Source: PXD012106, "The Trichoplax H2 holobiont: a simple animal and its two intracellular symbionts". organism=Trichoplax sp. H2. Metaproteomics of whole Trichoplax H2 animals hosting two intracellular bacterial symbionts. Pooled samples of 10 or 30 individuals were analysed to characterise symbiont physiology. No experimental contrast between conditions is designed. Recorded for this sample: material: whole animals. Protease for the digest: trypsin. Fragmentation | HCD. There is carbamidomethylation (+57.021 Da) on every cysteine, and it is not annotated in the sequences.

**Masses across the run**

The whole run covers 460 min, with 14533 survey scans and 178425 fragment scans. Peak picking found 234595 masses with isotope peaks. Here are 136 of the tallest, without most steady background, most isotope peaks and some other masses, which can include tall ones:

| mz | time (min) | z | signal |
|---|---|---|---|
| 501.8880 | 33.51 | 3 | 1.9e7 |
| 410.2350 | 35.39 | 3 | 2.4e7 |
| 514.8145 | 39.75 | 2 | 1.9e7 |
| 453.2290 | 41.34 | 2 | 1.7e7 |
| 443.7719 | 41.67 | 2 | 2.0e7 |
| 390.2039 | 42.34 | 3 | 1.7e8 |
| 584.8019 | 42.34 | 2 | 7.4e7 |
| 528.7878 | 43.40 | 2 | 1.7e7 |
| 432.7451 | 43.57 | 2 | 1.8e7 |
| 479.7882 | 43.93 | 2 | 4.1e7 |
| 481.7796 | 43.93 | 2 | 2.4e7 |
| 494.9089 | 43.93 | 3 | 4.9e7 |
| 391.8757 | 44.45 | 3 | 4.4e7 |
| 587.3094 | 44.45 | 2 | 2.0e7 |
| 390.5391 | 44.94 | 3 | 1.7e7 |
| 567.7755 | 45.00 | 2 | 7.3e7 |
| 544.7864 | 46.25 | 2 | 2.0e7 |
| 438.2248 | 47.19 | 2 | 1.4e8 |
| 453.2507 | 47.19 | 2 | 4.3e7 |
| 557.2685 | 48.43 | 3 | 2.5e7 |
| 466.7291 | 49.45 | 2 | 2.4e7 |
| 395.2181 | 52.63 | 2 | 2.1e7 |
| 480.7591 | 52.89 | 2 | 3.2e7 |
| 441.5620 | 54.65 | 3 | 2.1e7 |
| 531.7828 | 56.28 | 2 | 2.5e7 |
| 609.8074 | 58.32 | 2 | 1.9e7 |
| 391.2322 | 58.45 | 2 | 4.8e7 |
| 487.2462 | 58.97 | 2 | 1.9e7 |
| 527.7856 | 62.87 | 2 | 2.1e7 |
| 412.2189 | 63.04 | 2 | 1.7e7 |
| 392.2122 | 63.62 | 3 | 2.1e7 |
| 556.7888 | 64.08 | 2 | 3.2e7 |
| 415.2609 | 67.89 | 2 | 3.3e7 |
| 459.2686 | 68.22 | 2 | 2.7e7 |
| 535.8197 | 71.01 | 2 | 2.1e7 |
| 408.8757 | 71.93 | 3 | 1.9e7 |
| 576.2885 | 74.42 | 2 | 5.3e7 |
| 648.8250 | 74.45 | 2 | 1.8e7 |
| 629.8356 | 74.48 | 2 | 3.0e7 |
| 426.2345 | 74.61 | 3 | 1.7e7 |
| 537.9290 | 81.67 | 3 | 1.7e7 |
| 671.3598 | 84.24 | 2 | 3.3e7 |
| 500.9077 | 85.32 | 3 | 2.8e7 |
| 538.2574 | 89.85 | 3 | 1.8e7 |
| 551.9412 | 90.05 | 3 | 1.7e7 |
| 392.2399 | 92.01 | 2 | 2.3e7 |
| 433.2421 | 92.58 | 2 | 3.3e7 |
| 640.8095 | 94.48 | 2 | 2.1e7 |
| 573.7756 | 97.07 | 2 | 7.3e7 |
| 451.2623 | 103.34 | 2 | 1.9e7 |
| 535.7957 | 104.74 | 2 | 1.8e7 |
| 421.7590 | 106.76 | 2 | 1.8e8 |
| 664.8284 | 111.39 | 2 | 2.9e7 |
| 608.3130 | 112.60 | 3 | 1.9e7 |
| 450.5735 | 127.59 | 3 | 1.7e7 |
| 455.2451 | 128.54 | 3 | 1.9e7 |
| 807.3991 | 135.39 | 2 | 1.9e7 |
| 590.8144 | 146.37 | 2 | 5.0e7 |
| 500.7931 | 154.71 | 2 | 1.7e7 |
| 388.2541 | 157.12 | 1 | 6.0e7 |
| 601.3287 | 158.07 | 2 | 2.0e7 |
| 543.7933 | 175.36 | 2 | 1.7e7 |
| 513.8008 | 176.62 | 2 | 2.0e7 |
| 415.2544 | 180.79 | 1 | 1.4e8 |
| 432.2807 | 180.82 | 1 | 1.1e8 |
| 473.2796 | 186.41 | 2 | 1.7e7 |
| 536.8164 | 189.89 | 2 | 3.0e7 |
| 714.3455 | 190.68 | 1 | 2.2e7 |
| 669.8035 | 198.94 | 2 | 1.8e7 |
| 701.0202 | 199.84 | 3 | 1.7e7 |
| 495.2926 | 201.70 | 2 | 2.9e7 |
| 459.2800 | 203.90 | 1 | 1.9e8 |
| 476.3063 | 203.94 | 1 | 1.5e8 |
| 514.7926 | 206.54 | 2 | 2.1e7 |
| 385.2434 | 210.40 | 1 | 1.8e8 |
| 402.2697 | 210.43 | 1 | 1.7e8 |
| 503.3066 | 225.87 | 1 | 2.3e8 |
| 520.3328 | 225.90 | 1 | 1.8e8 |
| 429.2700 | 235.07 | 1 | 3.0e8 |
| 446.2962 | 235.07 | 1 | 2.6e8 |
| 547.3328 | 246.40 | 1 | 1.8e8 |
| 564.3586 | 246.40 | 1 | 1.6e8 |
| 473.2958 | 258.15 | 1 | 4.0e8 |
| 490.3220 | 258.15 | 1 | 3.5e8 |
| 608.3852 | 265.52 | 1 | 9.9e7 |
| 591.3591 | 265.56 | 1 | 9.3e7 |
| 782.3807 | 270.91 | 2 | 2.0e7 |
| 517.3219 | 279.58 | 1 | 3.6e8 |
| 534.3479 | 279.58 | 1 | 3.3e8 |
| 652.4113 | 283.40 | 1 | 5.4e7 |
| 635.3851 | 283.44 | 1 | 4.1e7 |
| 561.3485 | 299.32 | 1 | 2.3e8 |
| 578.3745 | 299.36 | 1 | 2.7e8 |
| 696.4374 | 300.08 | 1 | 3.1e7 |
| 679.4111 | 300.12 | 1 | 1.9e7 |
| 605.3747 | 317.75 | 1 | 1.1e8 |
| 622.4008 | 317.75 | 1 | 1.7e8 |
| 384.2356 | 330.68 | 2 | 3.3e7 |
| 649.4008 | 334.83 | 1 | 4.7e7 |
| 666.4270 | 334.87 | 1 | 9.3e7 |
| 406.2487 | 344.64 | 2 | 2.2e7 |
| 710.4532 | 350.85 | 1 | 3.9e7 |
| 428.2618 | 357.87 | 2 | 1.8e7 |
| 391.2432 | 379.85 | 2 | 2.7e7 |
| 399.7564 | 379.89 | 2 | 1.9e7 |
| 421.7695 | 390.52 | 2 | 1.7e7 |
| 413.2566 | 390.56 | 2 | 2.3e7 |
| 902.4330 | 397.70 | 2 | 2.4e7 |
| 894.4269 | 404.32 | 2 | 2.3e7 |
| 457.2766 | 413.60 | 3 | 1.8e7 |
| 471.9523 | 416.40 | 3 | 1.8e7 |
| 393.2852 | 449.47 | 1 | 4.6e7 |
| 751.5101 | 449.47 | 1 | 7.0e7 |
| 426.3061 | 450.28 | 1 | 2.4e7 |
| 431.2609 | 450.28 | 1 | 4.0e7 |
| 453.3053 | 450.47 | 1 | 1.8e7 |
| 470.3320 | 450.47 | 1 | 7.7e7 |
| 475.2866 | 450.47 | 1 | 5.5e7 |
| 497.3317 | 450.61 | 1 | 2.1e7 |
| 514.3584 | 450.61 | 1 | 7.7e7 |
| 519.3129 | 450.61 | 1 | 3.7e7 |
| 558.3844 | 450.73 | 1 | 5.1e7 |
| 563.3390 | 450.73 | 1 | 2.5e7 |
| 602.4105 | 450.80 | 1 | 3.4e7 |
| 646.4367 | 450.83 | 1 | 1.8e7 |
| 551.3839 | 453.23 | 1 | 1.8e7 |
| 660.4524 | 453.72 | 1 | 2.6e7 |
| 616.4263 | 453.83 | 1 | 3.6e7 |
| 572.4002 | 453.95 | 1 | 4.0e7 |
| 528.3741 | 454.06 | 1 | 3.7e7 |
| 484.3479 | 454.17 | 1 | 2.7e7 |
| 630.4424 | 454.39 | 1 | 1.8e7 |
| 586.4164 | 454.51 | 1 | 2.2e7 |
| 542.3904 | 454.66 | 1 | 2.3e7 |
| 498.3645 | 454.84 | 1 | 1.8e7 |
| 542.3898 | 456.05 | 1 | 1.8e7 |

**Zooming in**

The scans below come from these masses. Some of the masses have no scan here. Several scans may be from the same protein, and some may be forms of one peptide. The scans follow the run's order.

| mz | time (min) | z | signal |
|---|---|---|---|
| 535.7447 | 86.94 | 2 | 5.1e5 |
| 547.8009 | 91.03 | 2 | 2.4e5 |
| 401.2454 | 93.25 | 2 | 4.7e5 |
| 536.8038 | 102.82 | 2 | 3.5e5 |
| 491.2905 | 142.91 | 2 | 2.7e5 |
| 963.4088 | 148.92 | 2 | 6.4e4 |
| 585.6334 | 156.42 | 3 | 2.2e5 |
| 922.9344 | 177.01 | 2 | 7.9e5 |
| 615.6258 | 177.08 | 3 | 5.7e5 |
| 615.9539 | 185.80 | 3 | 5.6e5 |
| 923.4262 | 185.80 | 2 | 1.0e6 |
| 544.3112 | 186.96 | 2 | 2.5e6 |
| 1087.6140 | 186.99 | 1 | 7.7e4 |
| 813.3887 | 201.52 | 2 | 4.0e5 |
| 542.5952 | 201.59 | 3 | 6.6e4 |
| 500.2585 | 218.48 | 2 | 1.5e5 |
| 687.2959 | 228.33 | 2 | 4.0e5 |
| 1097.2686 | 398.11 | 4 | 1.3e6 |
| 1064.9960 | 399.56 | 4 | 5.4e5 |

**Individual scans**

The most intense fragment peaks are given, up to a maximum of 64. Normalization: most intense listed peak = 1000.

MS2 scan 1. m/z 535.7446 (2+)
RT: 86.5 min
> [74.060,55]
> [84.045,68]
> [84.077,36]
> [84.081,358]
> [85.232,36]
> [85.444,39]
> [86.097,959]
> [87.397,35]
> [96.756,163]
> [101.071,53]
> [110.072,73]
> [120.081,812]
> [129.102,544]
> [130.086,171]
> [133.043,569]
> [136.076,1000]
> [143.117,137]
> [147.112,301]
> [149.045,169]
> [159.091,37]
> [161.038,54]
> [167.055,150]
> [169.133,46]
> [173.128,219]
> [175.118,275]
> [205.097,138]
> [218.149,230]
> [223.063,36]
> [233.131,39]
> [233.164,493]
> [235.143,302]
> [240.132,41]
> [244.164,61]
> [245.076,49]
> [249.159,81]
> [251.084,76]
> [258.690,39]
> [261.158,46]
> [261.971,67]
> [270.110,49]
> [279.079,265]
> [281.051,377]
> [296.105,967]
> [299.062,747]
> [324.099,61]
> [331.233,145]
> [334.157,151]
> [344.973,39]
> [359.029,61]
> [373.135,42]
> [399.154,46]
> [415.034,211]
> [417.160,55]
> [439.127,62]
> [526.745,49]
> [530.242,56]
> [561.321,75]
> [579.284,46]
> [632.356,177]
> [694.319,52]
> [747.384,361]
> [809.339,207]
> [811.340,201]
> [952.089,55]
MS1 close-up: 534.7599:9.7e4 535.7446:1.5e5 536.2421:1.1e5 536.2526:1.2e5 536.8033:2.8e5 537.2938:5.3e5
Peptide: CYDATELAK - 0.99
Ions assigned: 147.112 is y_1+ | 218.149 is y_2+ | 331.233 is y_3+ | 561.321 is y_5+ | 632.356 is y_6+ | 747.384 is y_7+ | 324.099 is b_2+ | 439.127 is b_3+ | 129.102 is y_1-H2O+ | 130.086 is y_1-NH3+ | 133.043 is a_1+ | 296.105 is a_2+ | 526.745 is prec-H2O++ | 417.160 is internal-DATE | 74.060 is immonium T | 84.045 is immonium E-H2O | 84.081 is immonium K-NH3 | 86.097 is immonium L/I | 136.076 is immonium Y

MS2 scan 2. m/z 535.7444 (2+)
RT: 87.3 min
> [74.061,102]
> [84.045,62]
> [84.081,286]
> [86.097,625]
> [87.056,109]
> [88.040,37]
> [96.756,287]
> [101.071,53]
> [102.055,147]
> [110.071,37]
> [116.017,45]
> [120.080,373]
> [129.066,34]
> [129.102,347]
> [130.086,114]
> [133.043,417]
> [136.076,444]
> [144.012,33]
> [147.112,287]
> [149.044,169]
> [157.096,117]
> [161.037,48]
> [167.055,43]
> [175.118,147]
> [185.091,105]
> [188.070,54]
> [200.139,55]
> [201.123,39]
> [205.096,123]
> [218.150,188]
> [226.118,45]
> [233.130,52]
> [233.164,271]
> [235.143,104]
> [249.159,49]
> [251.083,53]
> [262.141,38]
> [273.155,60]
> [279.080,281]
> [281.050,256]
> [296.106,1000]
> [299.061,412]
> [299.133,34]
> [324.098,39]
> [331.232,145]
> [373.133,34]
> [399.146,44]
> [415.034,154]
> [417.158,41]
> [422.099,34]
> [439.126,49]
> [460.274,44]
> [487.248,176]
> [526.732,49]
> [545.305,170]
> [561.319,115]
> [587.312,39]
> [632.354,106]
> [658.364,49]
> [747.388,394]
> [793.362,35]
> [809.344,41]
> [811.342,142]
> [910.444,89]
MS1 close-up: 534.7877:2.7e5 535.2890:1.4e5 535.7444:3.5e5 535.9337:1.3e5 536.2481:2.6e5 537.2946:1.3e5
The same precursor as scan 1. Recurring here: scan 1's b_2+, b_3+, y_1+, y_2+, y_3+, y_5+, y_6+ and y_7+.
Peptide: CYDATELAK - 0.99
Ions assigned: 147.112 is y_1+ | 218.150 is y_2+ | 331.232 is y_3+ | 460.274 is y_4+ | 561.319 is y_5+ | 632.354 is y_6+ | 747.388 is y_7+ | 910.444 is y_8+ | 324.098 is b_2+ | 439.126 is b_3+ | 129.102 is y_1-H2O+ | 130.086 is y_1-NH3+ | 200.139 is y_2-H2O+ | 201.123 is y_2-NH3+ | 133.043 is a_1+ | 296.106 is a_2+ | 526.732 is prec-H2O++ | 417.158 is internal-DATE | 74.061 is immonium T | 84.045 is immonium E-H2O | 84.081 is immonium K-NH3 | 86.097 is immonium L/I | 88.040 is immonium D | 102.055 is immonium E | 136.076 is immonium Y

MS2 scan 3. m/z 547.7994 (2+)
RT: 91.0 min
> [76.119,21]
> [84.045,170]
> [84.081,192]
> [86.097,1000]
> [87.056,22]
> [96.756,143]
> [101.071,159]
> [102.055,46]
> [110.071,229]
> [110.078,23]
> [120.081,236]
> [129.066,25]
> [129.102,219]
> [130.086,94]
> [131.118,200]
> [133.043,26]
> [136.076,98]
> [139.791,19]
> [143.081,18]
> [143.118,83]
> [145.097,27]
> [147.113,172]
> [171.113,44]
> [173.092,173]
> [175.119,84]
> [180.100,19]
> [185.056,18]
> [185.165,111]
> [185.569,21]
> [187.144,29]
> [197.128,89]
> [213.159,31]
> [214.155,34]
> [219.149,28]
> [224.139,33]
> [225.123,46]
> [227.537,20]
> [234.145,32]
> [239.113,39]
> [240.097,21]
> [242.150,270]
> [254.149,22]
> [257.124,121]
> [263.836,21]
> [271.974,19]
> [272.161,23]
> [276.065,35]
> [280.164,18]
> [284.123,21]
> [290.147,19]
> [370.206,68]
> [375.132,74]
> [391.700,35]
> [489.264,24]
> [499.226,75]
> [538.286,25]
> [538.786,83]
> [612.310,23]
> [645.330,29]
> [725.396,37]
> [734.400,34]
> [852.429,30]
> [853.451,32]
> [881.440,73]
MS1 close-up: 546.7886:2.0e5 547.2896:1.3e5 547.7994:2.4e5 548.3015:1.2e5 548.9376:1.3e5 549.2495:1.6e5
Peptide: LQQLINQHT - 0.98
Ions assigned: 257.124 is y_2+ | 499.226 is y_4+ | 612.310 is y_5+ | 725.396 is y_6+ | 853.451 is y_7+ | 242.150 is b_2+ | 370.206 is b_3+ | 102.055 is y_1-H2O+ | 239.113 is y_2-H2O+ | 224.139 is b_2-H2O+ | 225.123 is b_2-NH3+ | 214.155 is a_2+ | 84.045 is immonium Q-NH3 | 86.097 is immonium L/I | 87.056 is immonium N | 101.071 is immonium Q | 110.071 is immonium H

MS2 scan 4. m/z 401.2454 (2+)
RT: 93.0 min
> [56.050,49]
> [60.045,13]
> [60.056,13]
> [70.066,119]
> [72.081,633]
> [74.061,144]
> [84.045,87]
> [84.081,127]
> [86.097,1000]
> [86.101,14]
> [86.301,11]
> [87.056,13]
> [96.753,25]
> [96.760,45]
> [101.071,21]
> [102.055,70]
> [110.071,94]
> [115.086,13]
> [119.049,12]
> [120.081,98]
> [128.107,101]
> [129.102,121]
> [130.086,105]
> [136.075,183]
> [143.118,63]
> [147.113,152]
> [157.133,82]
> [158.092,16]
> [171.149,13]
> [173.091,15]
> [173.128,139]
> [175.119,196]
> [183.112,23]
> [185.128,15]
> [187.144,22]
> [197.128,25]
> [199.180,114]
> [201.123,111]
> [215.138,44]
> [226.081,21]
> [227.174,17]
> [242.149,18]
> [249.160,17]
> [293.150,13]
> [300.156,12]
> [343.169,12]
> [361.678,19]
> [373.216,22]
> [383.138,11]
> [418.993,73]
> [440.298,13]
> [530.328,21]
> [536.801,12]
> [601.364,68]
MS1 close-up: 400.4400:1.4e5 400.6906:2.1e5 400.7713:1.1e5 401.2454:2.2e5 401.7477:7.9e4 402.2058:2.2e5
Peptide: TVAIGNVK - 0.35; else other - 0.65
Ions assigned: 147.113 is y_1+ | 530.328 is y_5+ | 601.364 is y_6+ | 201.123 is b_2+ | 129.102 is y_1-H2O+ | 130.086 is y_1-NH3+ | 183.112 is b_2-H2O+ | 74.061 is a_1+ | 173.128 is a_2+ | 157.133 is internal-AI-CO | 185.128 is internal-AI | 242.149 is internal-AIG | 72.081 is immonium V | 84.081 is immonium K-NH3 | 86.097 is immonium L/I | 87.056 is immonium N

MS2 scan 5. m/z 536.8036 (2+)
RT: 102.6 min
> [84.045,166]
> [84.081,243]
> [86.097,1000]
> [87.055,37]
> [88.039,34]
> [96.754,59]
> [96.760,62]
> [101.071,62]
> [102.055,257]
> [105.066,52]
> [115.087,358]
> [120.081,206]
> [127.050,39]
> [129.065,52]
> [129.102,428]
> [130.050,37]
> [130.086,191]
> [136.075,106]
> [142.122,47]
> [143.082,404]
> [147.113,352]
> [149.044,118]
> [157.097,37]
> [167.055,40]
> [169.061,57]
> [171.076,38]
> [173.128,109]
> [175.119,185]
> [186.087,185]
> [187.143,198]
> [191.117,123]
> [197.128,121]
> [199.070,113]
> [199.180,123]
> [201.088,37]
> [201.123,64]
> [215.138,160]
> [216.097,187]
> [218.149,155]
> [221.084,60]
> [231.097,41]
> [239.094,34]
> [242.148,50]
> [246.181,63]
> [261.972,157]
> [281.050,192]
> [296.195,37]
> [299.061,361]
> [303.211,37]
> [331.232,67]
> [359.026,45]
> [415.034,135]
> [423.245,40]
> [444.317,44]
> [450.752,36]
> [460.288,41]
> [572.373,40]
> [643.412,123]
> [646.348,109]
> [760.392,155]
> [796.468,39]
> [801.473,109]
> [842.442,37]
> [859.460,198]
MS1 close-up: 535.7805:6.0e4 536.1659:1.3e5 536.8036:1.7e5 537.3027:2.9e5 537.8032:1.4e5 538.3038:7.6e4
Peptide: AAESAAQILAK - 0.99
Ions assigned: 147.113 is y_1+ | 218.149 is y_2+ | 331.232 is y_3+ | 444.317 is y_4+ | 572.373 is y_5+ | 643.412 is y_6+ | 801.473 is y_8+ | 143.082 is b_2+ | 129.102 is y_1-H2O+ | 130.086 is y_1-NH3+ | 201.123 is y_2-NH3+ | 115.087 is a_2+ | 84.045 is immonium E-H2O | 84.081 is immonium K-NH3 | 86.097 is immonium L/I | 101.071 is immonium Q | 102.055 is immonium E

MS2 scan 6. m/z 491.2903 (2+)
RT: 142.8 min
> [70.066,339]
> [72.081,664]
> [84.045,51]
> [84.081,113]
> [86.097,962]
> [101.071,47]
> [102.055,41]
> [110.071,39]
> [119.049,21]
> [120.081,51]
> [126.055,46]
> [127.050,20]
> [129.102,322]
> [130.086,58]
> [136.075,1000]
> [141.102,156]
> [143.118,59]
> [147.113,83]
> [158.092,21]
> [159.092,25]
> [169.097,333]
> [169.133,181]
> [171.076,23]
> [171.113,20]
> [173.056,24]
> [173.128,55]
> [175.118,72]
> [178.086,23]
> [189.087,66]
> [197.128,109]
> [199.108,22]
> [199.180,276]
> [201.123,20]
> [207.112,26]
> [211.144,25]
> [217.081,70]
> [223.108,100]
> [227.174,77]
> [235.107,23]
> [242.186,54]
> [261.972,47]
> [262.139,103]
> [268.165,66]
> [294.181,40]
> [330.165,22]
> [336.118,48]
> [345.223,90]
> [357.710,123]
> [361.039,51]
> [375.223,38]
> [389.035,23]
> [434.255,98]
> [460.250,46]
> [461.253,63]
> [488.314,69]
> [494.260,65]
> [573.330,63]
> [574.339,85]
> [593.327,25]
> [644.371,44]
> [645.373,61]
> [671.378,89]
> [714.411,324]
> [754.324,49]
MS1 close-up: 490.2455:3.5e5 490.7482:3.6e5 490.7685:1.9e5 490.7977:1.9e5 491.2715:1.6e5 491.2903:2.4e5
Peptide: APVPEVTLR - 0.98
Ions assigned: 175.118 is y_1+ | 488.314 is y_4+ | 714.411 is y_6+ | 357.710 is y_6++ | 169.097 is b_2+ | 268.165 is b_3+ | 494.260 is b_5+ | 593.327 is b_6+ | 158.092 is y_1-NH3+ | 141.102 is a_2+ | 169.133 is internal-PV-CO | 173.128 is internal-VT-CO | 197.128 is internal-PV | 201.123 is internal-VT | 294.181 is internal-PVP | 330.165 is internal-EVT | 70.066 is immonium P | 72.081 is immonium V | 84.045 is immonium E-H2O | 86.097 is immonium L/I | 102.055 is immonium E
Another precursor seems to contribute: GDYAIDLGR, 2+, precursor 490.25. Ions: 173.056 is b_2+ | 336.118 is b_3+ | 345.223 is y_3+ | 460.250 is y_4+ | 573.330 is y_5+ | 644.371 is y_6+

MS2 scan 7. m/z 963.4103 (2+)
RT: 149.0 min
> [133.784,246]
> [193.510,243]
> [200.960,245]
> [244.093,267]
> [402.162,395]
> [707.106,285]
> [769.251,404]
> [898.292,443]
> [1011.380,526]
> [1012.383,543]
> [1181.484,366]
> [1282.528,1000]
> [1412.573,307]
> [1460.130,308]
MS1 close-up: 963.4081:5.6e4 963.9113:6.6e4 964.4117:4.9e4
Peptide: ISANEETGILENCCCR - 0.90
Ions assigned: 769.251 is y_5+ | 898.292 is y_6+ | 1011.380 is y_7+ | 1181.484 is y_9+ | 1282.528 is y_10+ | 244.093 is internal-NE | 402.162 is internal-SANE | 1012.383 is y_7+ isotope

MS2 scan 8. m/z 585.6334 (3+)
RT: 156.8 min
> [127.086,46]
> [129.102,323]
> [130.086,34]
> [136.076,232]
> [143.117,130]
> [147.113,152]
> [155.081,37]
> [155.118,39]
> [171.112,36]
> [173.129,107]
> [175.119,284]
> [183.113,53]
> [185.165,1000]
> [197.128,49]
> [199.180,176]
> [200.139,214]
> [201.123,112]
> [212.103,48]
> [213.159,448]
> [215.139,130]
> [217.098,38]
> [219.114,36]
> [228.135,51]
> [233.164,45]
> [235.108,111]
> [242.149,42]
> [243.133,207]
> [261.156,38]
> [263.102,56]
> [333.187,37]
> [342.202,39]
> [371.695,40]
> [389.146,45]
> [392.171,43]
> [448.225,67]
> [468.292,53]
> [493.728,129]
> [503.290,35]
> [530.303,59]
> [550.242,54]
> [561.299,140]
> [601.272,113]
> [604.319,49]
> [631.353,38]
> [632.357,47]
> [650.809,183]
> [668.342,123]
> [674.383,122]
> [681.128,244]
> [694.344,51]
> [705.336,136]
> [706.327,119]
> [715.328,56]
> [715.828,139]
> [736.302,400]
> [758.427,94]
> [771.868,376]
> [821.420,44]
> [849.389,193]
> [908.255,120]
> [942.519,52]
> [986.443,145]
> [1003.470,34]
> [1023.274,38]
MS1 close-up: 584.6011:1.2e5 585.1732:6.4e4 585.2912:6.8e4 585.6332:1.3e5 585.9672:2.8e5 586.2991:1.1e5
Peptide: KAFTGYLGPNQESWR isolated at M+1 - 0.35; else LVPDSFDKSSANSFLK - 0.05; else other - 0.60
Ions assigned (first sequence): 175.119 is y_1+ | 448.225 is y_3+ | 705.336 is y_5+ | 200.139 is b_2+ | 668.342 is b_6+ | 183.113 is b_2-NH3+ | 821.420 is b_8-NH3+ | 136.076 is immonium Y

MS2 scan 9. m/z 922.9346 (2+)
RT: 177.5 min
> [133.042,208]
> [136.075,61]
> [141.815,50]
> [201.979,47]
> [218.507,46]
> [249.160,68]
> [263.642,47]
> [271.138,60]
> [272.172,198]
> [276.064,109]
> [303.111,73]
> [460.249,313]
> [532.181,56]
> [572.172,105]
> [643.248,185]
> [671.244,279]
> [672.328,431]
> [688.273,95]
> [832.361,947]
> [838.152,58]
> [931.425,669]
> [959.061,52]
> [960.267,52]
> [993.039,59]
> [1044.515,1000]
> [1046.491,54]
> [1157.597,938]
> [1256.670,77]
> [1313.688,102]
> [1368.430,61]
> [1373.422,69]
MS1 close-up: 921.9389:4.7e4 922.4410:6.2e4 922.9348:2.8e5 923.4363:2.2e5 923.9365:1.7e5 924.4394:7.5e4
Peptide: AACDNGVIIVCPDTSPR - 0.99
Ions assigned: 272.172 is y_2+ | 460.249 is y_4+ | 672.328 is y_6+ | 832.361 is y_7+ | 931.425 is y_8+ | 1044.515 is y_9+ | 1157.597 is y_10+ | 1256.670 is y_11+ | 1313.688 is y_12+ | 303.111 is b_3+ | 532.181 is b_5+ | 688.273 is b_7+ | 572.172 is b_6-NH3+ | 671.244 is b_7-NH3+ | 271.138 is internal-NGV | 276.064 is internal-CD | 133.042 is immonium C(cam)

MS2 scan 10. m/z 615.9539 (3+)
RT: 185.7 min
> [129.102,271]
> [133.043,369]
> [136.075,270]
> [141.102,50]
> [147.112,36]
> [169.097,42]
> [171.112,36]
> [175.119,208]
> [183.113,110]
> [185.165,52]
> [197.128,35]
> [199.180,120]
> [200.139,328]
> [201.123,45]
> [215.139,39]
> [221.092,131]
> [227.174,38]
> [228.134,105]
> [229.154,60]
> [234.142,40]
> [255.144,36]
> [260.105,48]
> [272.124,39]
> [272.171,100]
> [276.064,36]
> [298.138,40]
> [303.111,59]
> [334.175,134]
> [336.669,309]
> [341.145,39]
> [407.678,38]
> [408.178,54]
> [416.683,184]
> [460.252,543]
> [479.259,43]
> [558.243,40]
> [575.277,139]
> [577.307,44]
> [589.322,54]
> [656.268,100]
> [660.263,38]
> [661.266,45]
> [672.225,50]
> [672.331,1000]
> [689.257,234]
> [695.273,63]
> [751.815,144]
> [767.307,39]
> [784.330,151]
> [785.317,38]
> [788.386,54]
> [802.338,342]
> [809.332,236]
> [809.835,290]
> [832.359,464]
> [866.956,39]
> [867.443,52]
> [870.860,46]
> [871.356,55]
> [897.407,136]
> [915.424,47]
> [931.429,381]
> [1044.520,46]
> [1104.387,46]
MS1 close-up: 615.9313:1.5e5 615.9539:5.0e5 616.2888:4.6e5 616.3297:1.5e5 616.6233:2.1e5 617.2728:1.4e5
Compared with scan 9, the neutral mass is about 0.99 Da heavier. The peaks in common include that scan's b_3+, y_2+, y_4+, y_6+, y_7+, y_8+ and y_9+. Moved by the same mass: scan 9's b_7+ to 689.257.
Peptide: AACDN[Deamidated]GVIIVCPDTSPR - 0.95
Ions assigned: 175.119 is y_1+ | 272.171 is y_2+ | 460.252 is y_4+ | 575.277 is y_5+ | 672.331 is y_6+ | 336.669 is y_6++ | 832.359 is y_7+ | 416.683 is y_7++ | 931.429 is y_8+ | 1044.520 is y_9+ | 303.111 is b_3+ | 689.257 is b_7+ | 802.338 is b_8+ | 915.424 is b_9+ | 255.144 is y_2-NH3+ | 407.678 is y_7-H2O++ | 672.225 is b_7-NH3+ | 784.330 is b_8-H2O+ | 785.317 is b_8-NH3+ | 897.407 is b_9-H2O+ | 199.180 is internal-II-CO | 227.174 is internal-II | 260.105 is internal-VC | 272.124 is internal-N[Deamidated]GV | 276.064 is internal-CD | 133.043 is immonium C(cam)

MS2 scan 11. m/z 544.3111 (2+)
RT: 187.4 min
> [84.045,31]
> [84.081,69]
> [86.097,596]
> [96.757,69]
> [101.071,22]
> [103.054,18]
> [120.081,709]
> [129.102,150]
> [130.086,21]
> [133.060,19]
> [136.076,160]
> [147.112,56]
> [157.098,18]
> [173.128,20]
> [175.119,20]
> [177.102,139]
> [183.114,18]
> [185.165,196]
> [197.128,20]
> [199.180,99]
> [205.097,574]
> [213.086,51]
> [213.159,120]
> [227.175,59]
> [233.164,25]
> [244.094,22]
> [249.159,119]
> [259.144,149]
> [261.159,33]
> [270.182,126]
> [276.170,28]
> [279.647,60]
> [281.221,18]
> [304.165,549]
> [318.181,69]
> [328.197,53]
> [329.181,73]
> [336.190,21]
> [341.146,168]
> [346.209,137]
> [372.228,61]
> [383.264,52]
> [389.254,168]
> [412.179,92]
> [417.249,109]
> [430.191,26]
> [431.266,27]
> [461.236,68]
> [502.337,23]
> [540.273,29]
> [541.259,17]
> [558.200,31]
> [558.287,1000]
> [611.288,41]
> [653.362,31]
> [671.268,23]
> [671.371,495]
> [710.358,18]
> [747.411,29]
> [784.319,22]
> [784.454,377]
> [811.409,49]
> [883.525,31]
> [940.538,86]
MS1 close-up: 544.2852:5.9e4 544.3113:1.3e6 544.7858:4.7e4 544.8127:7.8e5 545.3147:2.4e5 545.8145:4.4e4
Peptide: FGVILPDQAK - 0.99
Ions assigned: 147.112 is y_1+ | 346.209 is y_3+ | 461.236 is y_4+ | 558.287 is y_5+ | 279.647 is y_5++ | 671.371 is y_6+ | 336.190 is y_6++ | 784.454 is y_7+ | 883.525 is y_8+ | 940.538 is y_9+ | 205.097 is b_2+ | 304.165 is b_3+ | 417.249 is b_4+ | 129.102 is y_1-H2O+ | 130.086 is y_1-NH3+ | 328.197 is y_3-H2O+ | 329.181 is y_3-NH3+ | 540.273 is y_5-H2O+ | 541.259 is y_5-NH3+ | 653.362 is y_6-H2O+ | 177.102 is a_2+ | 276.170 is a_3+ | 389.254 is a_4+ | 157.098 is internal-GV | 185.165 is internal-VI-CO | 199.180 is internal-IL-CO | 213.086 is internal-PD | 213.159 is internal-VI | 227.175 is internal-IL | 244.094 is internal-DQ | 270.182 is internal-GVI | 341.146 is internal-PDQ | 383.264 is internal-GVIL | 412.179 is internal-PDQA | 84.045 is immonium Q-NH3 | 84.081 is immonium K-NH3 | 86.097 is immonium L/I | 101.071 is immonium Q | 120.081 is immonium F

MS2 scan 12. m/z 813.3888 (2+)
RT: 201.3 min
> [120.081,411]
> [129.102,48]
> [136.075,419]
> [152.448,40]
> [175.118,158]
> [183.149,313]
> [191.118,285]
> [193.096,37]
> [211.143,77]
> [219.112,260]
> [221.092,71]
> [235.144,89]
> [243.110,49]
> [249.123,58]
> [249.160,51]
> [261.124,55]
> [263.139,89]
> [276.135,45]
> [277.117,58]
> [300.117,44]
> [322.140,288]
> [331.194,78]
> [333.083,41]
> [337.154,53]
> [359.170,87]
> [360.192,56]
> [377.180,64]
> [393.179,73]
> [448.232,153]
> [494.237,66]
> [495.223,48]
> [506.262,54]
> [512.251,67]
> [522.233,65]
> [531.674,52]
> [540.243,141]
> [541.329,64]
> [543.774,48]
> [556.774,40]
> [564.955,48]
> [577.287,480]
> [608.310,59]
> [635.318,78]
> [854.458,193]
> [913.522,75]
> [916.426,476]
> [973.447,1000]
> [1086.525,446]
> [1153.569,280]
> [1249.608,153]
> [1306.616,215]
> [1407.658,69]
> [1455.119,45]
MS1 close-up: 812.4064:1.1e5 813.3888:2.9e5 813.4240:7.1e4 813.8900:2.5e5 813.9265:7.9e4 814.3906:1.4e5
Peptide: AFTGYLGPNQESWR - 0.99
Ions assigned: 175.118 is y_1+ | 448.232 is y_3+ | 916.426 is y_7+ | 973.447 is y_8+ | 1086.525 is y_9+ | 543.774 is y_9++ | 1249.608 is y_10+ | 1306.616 is y_11+ | 1407.658 is y_12+ | 219.112 is b_2+ | 377.180 is b_4+ | 540.243 is b_5+ | 359.170 is b_4-H2O+ | 522.233 is b_5-H2O+ | 635.318 is b_6-H2O+ | 191.118 is a_2+ | 512.251 is a_5+ | 193.096 is internal-GY-CO | 221.092 is internal-GY | 243.110 is internal-NQ | 249.123 is internal-FT | 322.140 is internal-TGY | 120.081 is immonium F | 136.075 is immonium Y

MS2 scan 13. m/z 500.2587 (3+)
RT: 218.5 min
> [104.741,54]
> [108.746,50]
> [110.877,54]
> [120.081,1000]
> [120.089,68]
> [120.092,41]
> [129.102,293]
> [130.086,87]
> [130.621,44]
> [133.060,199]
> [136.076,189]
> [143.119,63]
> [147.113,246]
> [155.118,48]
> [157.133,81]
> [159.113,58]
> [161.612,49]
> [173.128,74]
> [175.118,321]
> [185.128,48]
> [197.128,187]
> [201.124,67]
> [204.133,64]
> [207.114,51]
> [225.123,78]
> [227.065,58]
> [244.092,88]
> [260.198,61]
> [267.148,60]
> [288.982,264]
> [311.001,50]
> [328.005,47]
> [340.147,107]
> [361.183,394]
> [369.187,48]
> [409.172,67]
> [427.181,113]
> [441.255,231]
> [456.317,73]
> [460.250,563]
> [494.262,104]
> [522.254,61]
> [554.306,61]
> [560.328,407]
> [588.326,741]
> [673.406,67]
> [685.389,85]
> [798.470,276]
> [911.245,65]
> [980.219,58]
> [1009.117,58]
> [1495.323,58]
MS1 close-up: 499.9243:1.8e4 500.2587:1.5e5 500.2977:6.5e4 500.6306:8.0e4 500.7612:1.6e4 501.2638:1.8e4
Peptide: unassigned
Several fragments fit a peptide of similar m/z: RAVNFILDNPVIK, 3+, precursor 500.30. Ions: 147.113 is y_1+ | 260.198 is y_2+ | 441.255 is b_4+ | 456.317 is y_4+ | 588.326 is b_5+ | 685.389 is y_6+ | 798.470 is y_7+

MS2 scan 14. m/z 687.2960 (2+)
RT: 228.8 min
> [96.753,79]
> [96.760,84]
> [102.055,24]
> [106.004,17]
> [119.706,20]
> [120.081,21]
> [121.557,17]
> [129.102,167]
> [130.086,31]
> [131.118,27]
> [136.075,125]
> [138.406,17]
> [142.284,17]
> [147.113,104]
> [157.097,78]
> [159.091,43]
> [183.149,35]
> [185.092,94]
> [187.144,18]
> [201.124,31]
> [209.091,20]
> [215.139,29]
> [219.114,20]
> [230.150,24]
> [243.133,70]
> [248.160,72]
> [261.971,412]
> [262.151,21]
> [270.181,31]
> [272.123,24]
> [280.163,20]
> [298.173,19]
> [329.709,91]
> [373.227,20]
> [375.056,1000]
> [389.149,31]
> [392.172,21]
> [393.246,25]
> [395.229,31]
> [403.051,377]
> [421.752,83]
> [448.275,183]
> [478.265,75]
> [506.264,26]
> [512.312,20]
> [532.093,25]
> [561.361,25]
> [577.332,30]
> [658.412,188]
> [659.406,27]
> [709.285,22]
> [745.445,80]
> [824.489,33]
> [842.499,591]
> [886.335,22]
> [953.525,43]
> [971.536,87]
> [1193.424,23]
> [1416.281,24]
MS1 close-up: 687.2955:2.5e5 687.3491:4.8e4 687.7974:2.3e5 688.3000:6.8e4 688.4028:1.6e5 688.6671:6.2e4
Peptide: unidentified

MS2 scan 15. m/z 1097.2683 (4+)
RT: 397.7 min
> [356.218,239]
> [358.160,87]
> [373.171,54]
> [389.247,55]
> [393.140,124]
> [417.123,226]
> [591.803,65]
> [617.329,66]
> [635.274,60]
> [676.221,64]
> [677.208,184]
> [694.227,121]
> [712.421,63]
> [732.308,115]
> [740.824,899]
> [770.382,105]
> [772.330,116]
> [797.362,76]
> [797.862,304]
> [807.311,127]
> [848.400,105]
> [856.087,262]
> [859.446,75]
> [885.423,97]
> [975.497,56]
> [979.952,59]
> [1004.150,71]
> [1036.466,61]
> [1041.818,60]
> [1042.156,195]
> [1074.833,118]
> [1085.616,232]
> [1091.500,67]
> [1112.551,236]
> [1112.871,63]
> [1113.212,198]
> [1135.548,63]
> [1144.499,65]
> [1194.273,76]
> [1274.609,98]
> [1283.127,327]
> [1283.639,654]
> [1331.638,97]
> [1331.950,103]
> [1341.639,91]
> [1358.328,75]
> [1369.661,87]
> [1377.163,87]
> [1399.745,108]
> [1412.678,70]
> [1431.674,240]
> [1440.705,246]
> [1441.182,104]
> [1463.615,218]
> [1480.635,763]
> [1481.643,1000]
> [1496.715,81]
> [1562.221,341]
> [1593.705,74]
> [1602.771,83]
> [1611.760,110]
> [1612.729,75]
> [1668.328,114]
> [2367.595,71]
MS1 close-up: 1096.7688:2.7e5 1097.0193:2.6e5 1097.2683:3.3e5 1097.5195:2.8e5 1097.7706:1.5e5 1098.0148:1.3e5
Peptide: NYDGDEIELLVDQ[Deamidated]GAADPYLKDELLLPNFCNACNNNKK isolated at M+2 - 0.80; else NYDGDEIELLVDQGAADPYLKDELLLPNFCNACNNNKK isolated at M+3 - 0.10
Ions assigned (first sequence): 389.247 is y_3+ | 617.329 is y_5+ | 848.400 is y_7+ | 635.274 is y_10++ | 1480.635 is y_12+ | 740.824 is y_12++ | 1593.705 is y_13+ | 797.362 is y_13++ | 1283.127 is y_21++ | 1562.221 is y_27++ | 1041.818 is y_27+++ | 1611.760 is y_28++ | 1074.833 is y_28+++ | 1668.328 is y_29++ | 1112.551 is y_29+++ | 1369.661 is y_36+++ | 393.140 is b_3+ | 694.227 is b_6+ | 807.311 is b_7+ | 1463.615 is y_12-NH3+ | 732.308 is y_12-NH3++ | 1274.609 is y_21-NH3++ | 1331.638 is y_22-H2O++ | 1431.674 is y_25-NH3++ | 1602.771 is y_28-H2O++ | 676.221 is b_6-H2O+ | 677.208 is b_6-NH3+ | 1144.499 is b_10-H2O+ | 356.218 is internal-IEL | 358.160 is internal-DEI | 373.171 is internal-KDE | 417.123 is internal-DGDE | 797.862 is y_13++ isotope | 1042.156 is y_27+++ isotope | 1283.639 is y_21++ isotope | 1481.643 is y_12+ isotope

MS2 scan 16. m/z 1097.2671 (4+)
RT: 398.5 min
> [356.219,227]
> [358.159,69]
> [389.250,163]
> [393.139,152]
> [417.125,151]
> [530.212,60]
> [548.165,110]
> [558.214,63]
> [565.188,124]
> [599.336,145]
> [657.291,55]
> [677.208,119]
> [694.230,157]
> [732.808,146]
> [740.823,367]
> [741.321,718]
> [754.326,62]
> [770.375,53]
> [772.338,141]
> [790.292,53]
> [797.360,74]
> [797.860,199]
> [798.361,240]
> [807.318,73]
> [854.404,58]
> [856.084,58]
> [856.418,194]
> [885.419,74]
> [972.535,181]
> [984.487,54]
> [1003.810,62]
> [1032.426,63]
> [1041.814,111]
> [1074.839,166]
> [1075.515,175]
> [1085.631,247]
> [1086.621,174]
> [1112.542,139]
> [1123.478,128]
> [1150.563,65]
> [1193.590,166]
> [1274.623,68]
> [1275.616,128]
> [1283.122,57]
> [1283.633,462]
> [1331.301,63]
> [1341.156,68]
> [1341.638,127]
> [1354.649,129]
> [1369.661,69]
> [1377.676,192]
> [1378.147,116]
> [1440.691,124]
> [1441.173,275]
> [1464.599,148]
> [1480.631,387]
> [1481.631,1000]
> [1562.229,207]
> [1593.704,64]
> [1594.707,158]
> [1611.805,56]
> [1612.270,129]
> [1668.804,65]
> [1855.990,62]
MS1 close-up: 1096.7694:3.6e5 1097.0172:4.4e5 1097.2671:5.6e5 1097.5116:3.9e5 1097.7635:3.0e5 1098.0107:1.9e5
Peptide: NYDGDEIELLVDQGAADPYLKDELLLPNFCNACNN[Deamidated]NKK isolated at M+2 - 0.55; else NYDGDEIELLVDQGAADPYLKDELLLPNFCN[Deamidated]ACNNNKK isolated at M+2 - 0.15; else NYDGDEIELLVDQGAADPYLKDELLLPNFCNACN[Deamidated]NNKK isolated at M+2 - 0.10; else other - 0.20
Ions assigned (first sequence): 389.250 is y_3+ | 1123.478 is y_9+ | 1481.631 is y_12+ | 741.321 is y_12++ | 1594.707 is y_13+ | 797.860 is y_13++ | 854.404 is y_14++ | 1283.633 is y_21++ | 856.084 is y_21+++ | 1341.156 is y_22++ | 1440.691 is y_25++ | 1562.229 is y_27++ | 1041.814 is y_27+++ | 1074.839 is y_28+++ | 1112.542 is y_29+++ | 1331.301 is y_35+++ | 1369.661 is y_36+++ | 393.139 is b_3+ | 565.188 is b_5+ | 694.230 is b_6+ | 807.318 is b_7+ | 1464.599 is y_12-NH3+ | 732.808 is y_12-NH3++ | 1274.623 is y_21-H2O++ | 548.165 is b_5-NH3+ | 677.208 is b_6-NH3+ | 790.292 is b_7-NH3+ | 1032.426 is b_9-NH3+ | 356.219 is internal-IEL | 358.159 is internal-DEI | 417.125 is internal-DGDE | 798.361 is y_13++ isotope | 856.418 is y_21+++ isotope

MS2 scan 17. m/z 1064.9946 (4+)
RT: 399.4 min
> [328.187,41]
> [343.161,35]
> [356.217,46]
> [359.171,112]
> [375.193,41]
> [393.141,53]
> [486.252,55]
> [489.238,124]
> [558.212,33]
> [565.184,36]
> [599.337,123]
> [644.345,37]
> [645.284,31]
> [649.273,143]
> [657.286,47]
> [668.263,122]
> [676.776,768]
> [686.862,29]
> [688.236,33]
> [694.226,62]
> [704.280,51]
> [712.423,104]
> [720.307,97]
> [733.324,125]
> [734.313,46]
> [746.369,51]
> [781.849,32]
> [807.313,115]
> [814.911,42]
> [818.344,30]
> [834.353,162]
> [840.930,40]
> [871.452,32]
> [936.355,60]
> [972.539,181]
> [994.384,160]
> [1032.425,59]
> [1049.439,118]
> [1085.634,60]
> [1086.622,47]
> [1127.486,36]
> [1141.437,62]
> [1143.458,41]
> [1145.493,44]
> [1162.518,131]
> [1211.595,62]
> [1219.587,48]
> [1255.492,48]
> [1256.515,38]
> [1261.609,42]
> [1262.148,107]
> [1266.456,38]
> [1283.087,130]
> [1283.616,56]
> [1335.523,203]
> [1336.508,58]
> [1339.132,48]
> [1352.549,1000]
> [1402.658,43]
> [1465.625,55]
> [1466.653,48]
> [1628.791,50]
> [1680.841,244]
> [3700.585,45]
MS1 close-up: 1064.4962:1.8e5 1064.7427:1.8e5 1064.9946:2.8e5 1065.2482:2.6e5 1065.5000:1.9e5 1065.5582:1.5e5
Peptide: NYDGDEIELLVDQGAADPYLKDELLLPNFCNACNNNK isolated at M+2 - 0.90; else NYDGDEIELLVDQ[Deamidated]GAADPYLKDELLLPNFCNACNNNK isolated at M+1 - 0.10
Ions assigned (first sequence): 375.193 is y_3+ | 489.238 is y_4+ | 649.273 is y_5+ | 720.307 is y_6+ | 834.353 is y_7+ | 994.384 is y_8+ | 1141.437 is y_9+ | 1255.492 is y_10+ | 1352.549 is y_11+ | 676.776 is y_11++ | 1465.625 is y_12+ | 733.324 is y_12++ | 393.141 is b_3+ | 565.184 is b_5+ | 694.226 is b_6+ | 807.313 is b_7+ | 936.355 is b_8+ | 1049.439 is b_9+ | 1162.518 is b_10+ | 1261.609 is b_11+ | 1339.132 is b_24++ | 1335.523 is y_11-NH3+ | 668.263 is y_11-NH3++ | 1032.425 is b_9-NH3+ | 1145.493 is b_10-NH3+ | 328.187 is internal-LVD | 343.161 is internal-VDQ | 356.217 is internal-IEL | 359.171 is internal-PNF | 486.252 is internal-LKDE | 704.280 is internal-PNFCNA | 746.369 is internal-PYLKDE

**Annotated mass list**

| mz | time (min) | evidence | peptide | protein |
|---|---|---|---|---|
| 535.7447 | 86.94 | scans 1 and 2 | CYDATELAK | S-formylglutathione hydrolase (B3RKR2) |
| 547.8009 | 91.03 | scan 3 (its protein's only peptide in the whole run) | LQQLINQHT | Thioredoxin (B3RXW3) (rests on one peptide) |
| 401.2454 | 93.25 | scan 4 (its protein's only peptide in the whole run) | TVAIGNVK (only a guess) | Vacuolar fusion protein MON1 homolog (B3RT37), if the peptide is right (rests on one peptide) |
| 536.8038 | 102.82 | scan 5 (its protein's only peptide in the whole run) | AAESAAQILAK | Probable ATP-dependent RNA helicase DDX46 (B3S7I1) (rests on one peptide) |
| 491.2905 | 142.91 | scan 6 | APVPEVTLR | C2 NT-type domain-containing protein (B3RNT5) |
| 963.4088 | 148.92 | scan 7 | ISANEETGILENCCCR | C2 NT-type domain-containing protein (B3RNT5) |
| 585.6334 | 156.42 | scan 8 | KAFTGYLGPNQESWR isolated at M+1 (only a guess) | S-formylglutathione hydrolase (B3RKR2), if the peptide is right |
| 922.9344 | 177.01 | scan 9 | AACDNGVIIVCPDTSPR | S-formylglutathione hydrolase (B3RKR2) |
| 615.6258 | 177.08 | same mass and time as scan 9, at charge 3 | AACDNGVIIVCPDTSPR | S-formylglutathione hydrolase (B3RKR2) |
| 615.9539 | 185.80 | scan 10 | AACDN[Deamidated]GVIIVCPDTSPR | S-formylglutathione hydrolase (B3RKR2) |
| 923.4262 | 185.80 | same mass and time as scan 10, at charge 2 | AACDN[Deamidated]GVIIVCPDTSPR | S-formylglutathione hydrolase (B3RKR2) |
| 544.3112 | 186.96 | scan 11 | FGVILPDQAK | S-formylglutathione hydrolase (B3RKR2) |
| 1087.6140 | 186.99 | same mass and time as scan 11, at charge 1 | FGVILPDQAK | S-formylglutathione hydrolase (B3RKR2) |
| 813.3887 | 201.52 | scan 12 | AFTGYLGPNQESWR | S-formylglutathione hydrolase (B3RKR2) |
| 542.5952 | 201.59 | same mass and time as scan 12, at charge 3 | AFTGYLGPNQESWR | S-formylglutathione hydrolase (B3RKR2) |
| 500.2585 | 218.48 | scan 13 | unassigned | - |
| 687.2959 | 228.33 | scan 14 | unassigned | - |
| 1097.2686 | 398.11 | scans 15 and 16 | NYDGDEIELLVDQ[Deamidated]GAADPYLKDELLLPNFCNACNNNKK isolated at M+2 (uncertain) | S-formylglutathione hydrolase (B3RKR2) |
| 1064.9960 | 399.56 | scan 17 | NYDGDEIELLVDQGAADPYLKDELLLPNFCNACNNNK isolated at M+2 | S-formylglutathione hydrolase (B3RKR2) |

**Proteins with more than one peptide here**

- Scans 1, 2, 9, 10, 11, 12, 15, 16 and 17: 6 peptides of S-formylglutathione hydrolase (TRIADDRAFT_20067, B3RKR2, Trichoplax adhaerens). These scans cover residues 34-43, 72-88 and 189-249 of its 283 residues. Scan 8 may belong here too.
- Scans 6 and 7: 2 peptides of C2 NT-type domain-containing protein (TRIADDRAFT_63641, B3RNT5, Trichoplax adhaerens). These scans cover residues 64-79 and 147-155 of its 357 residues.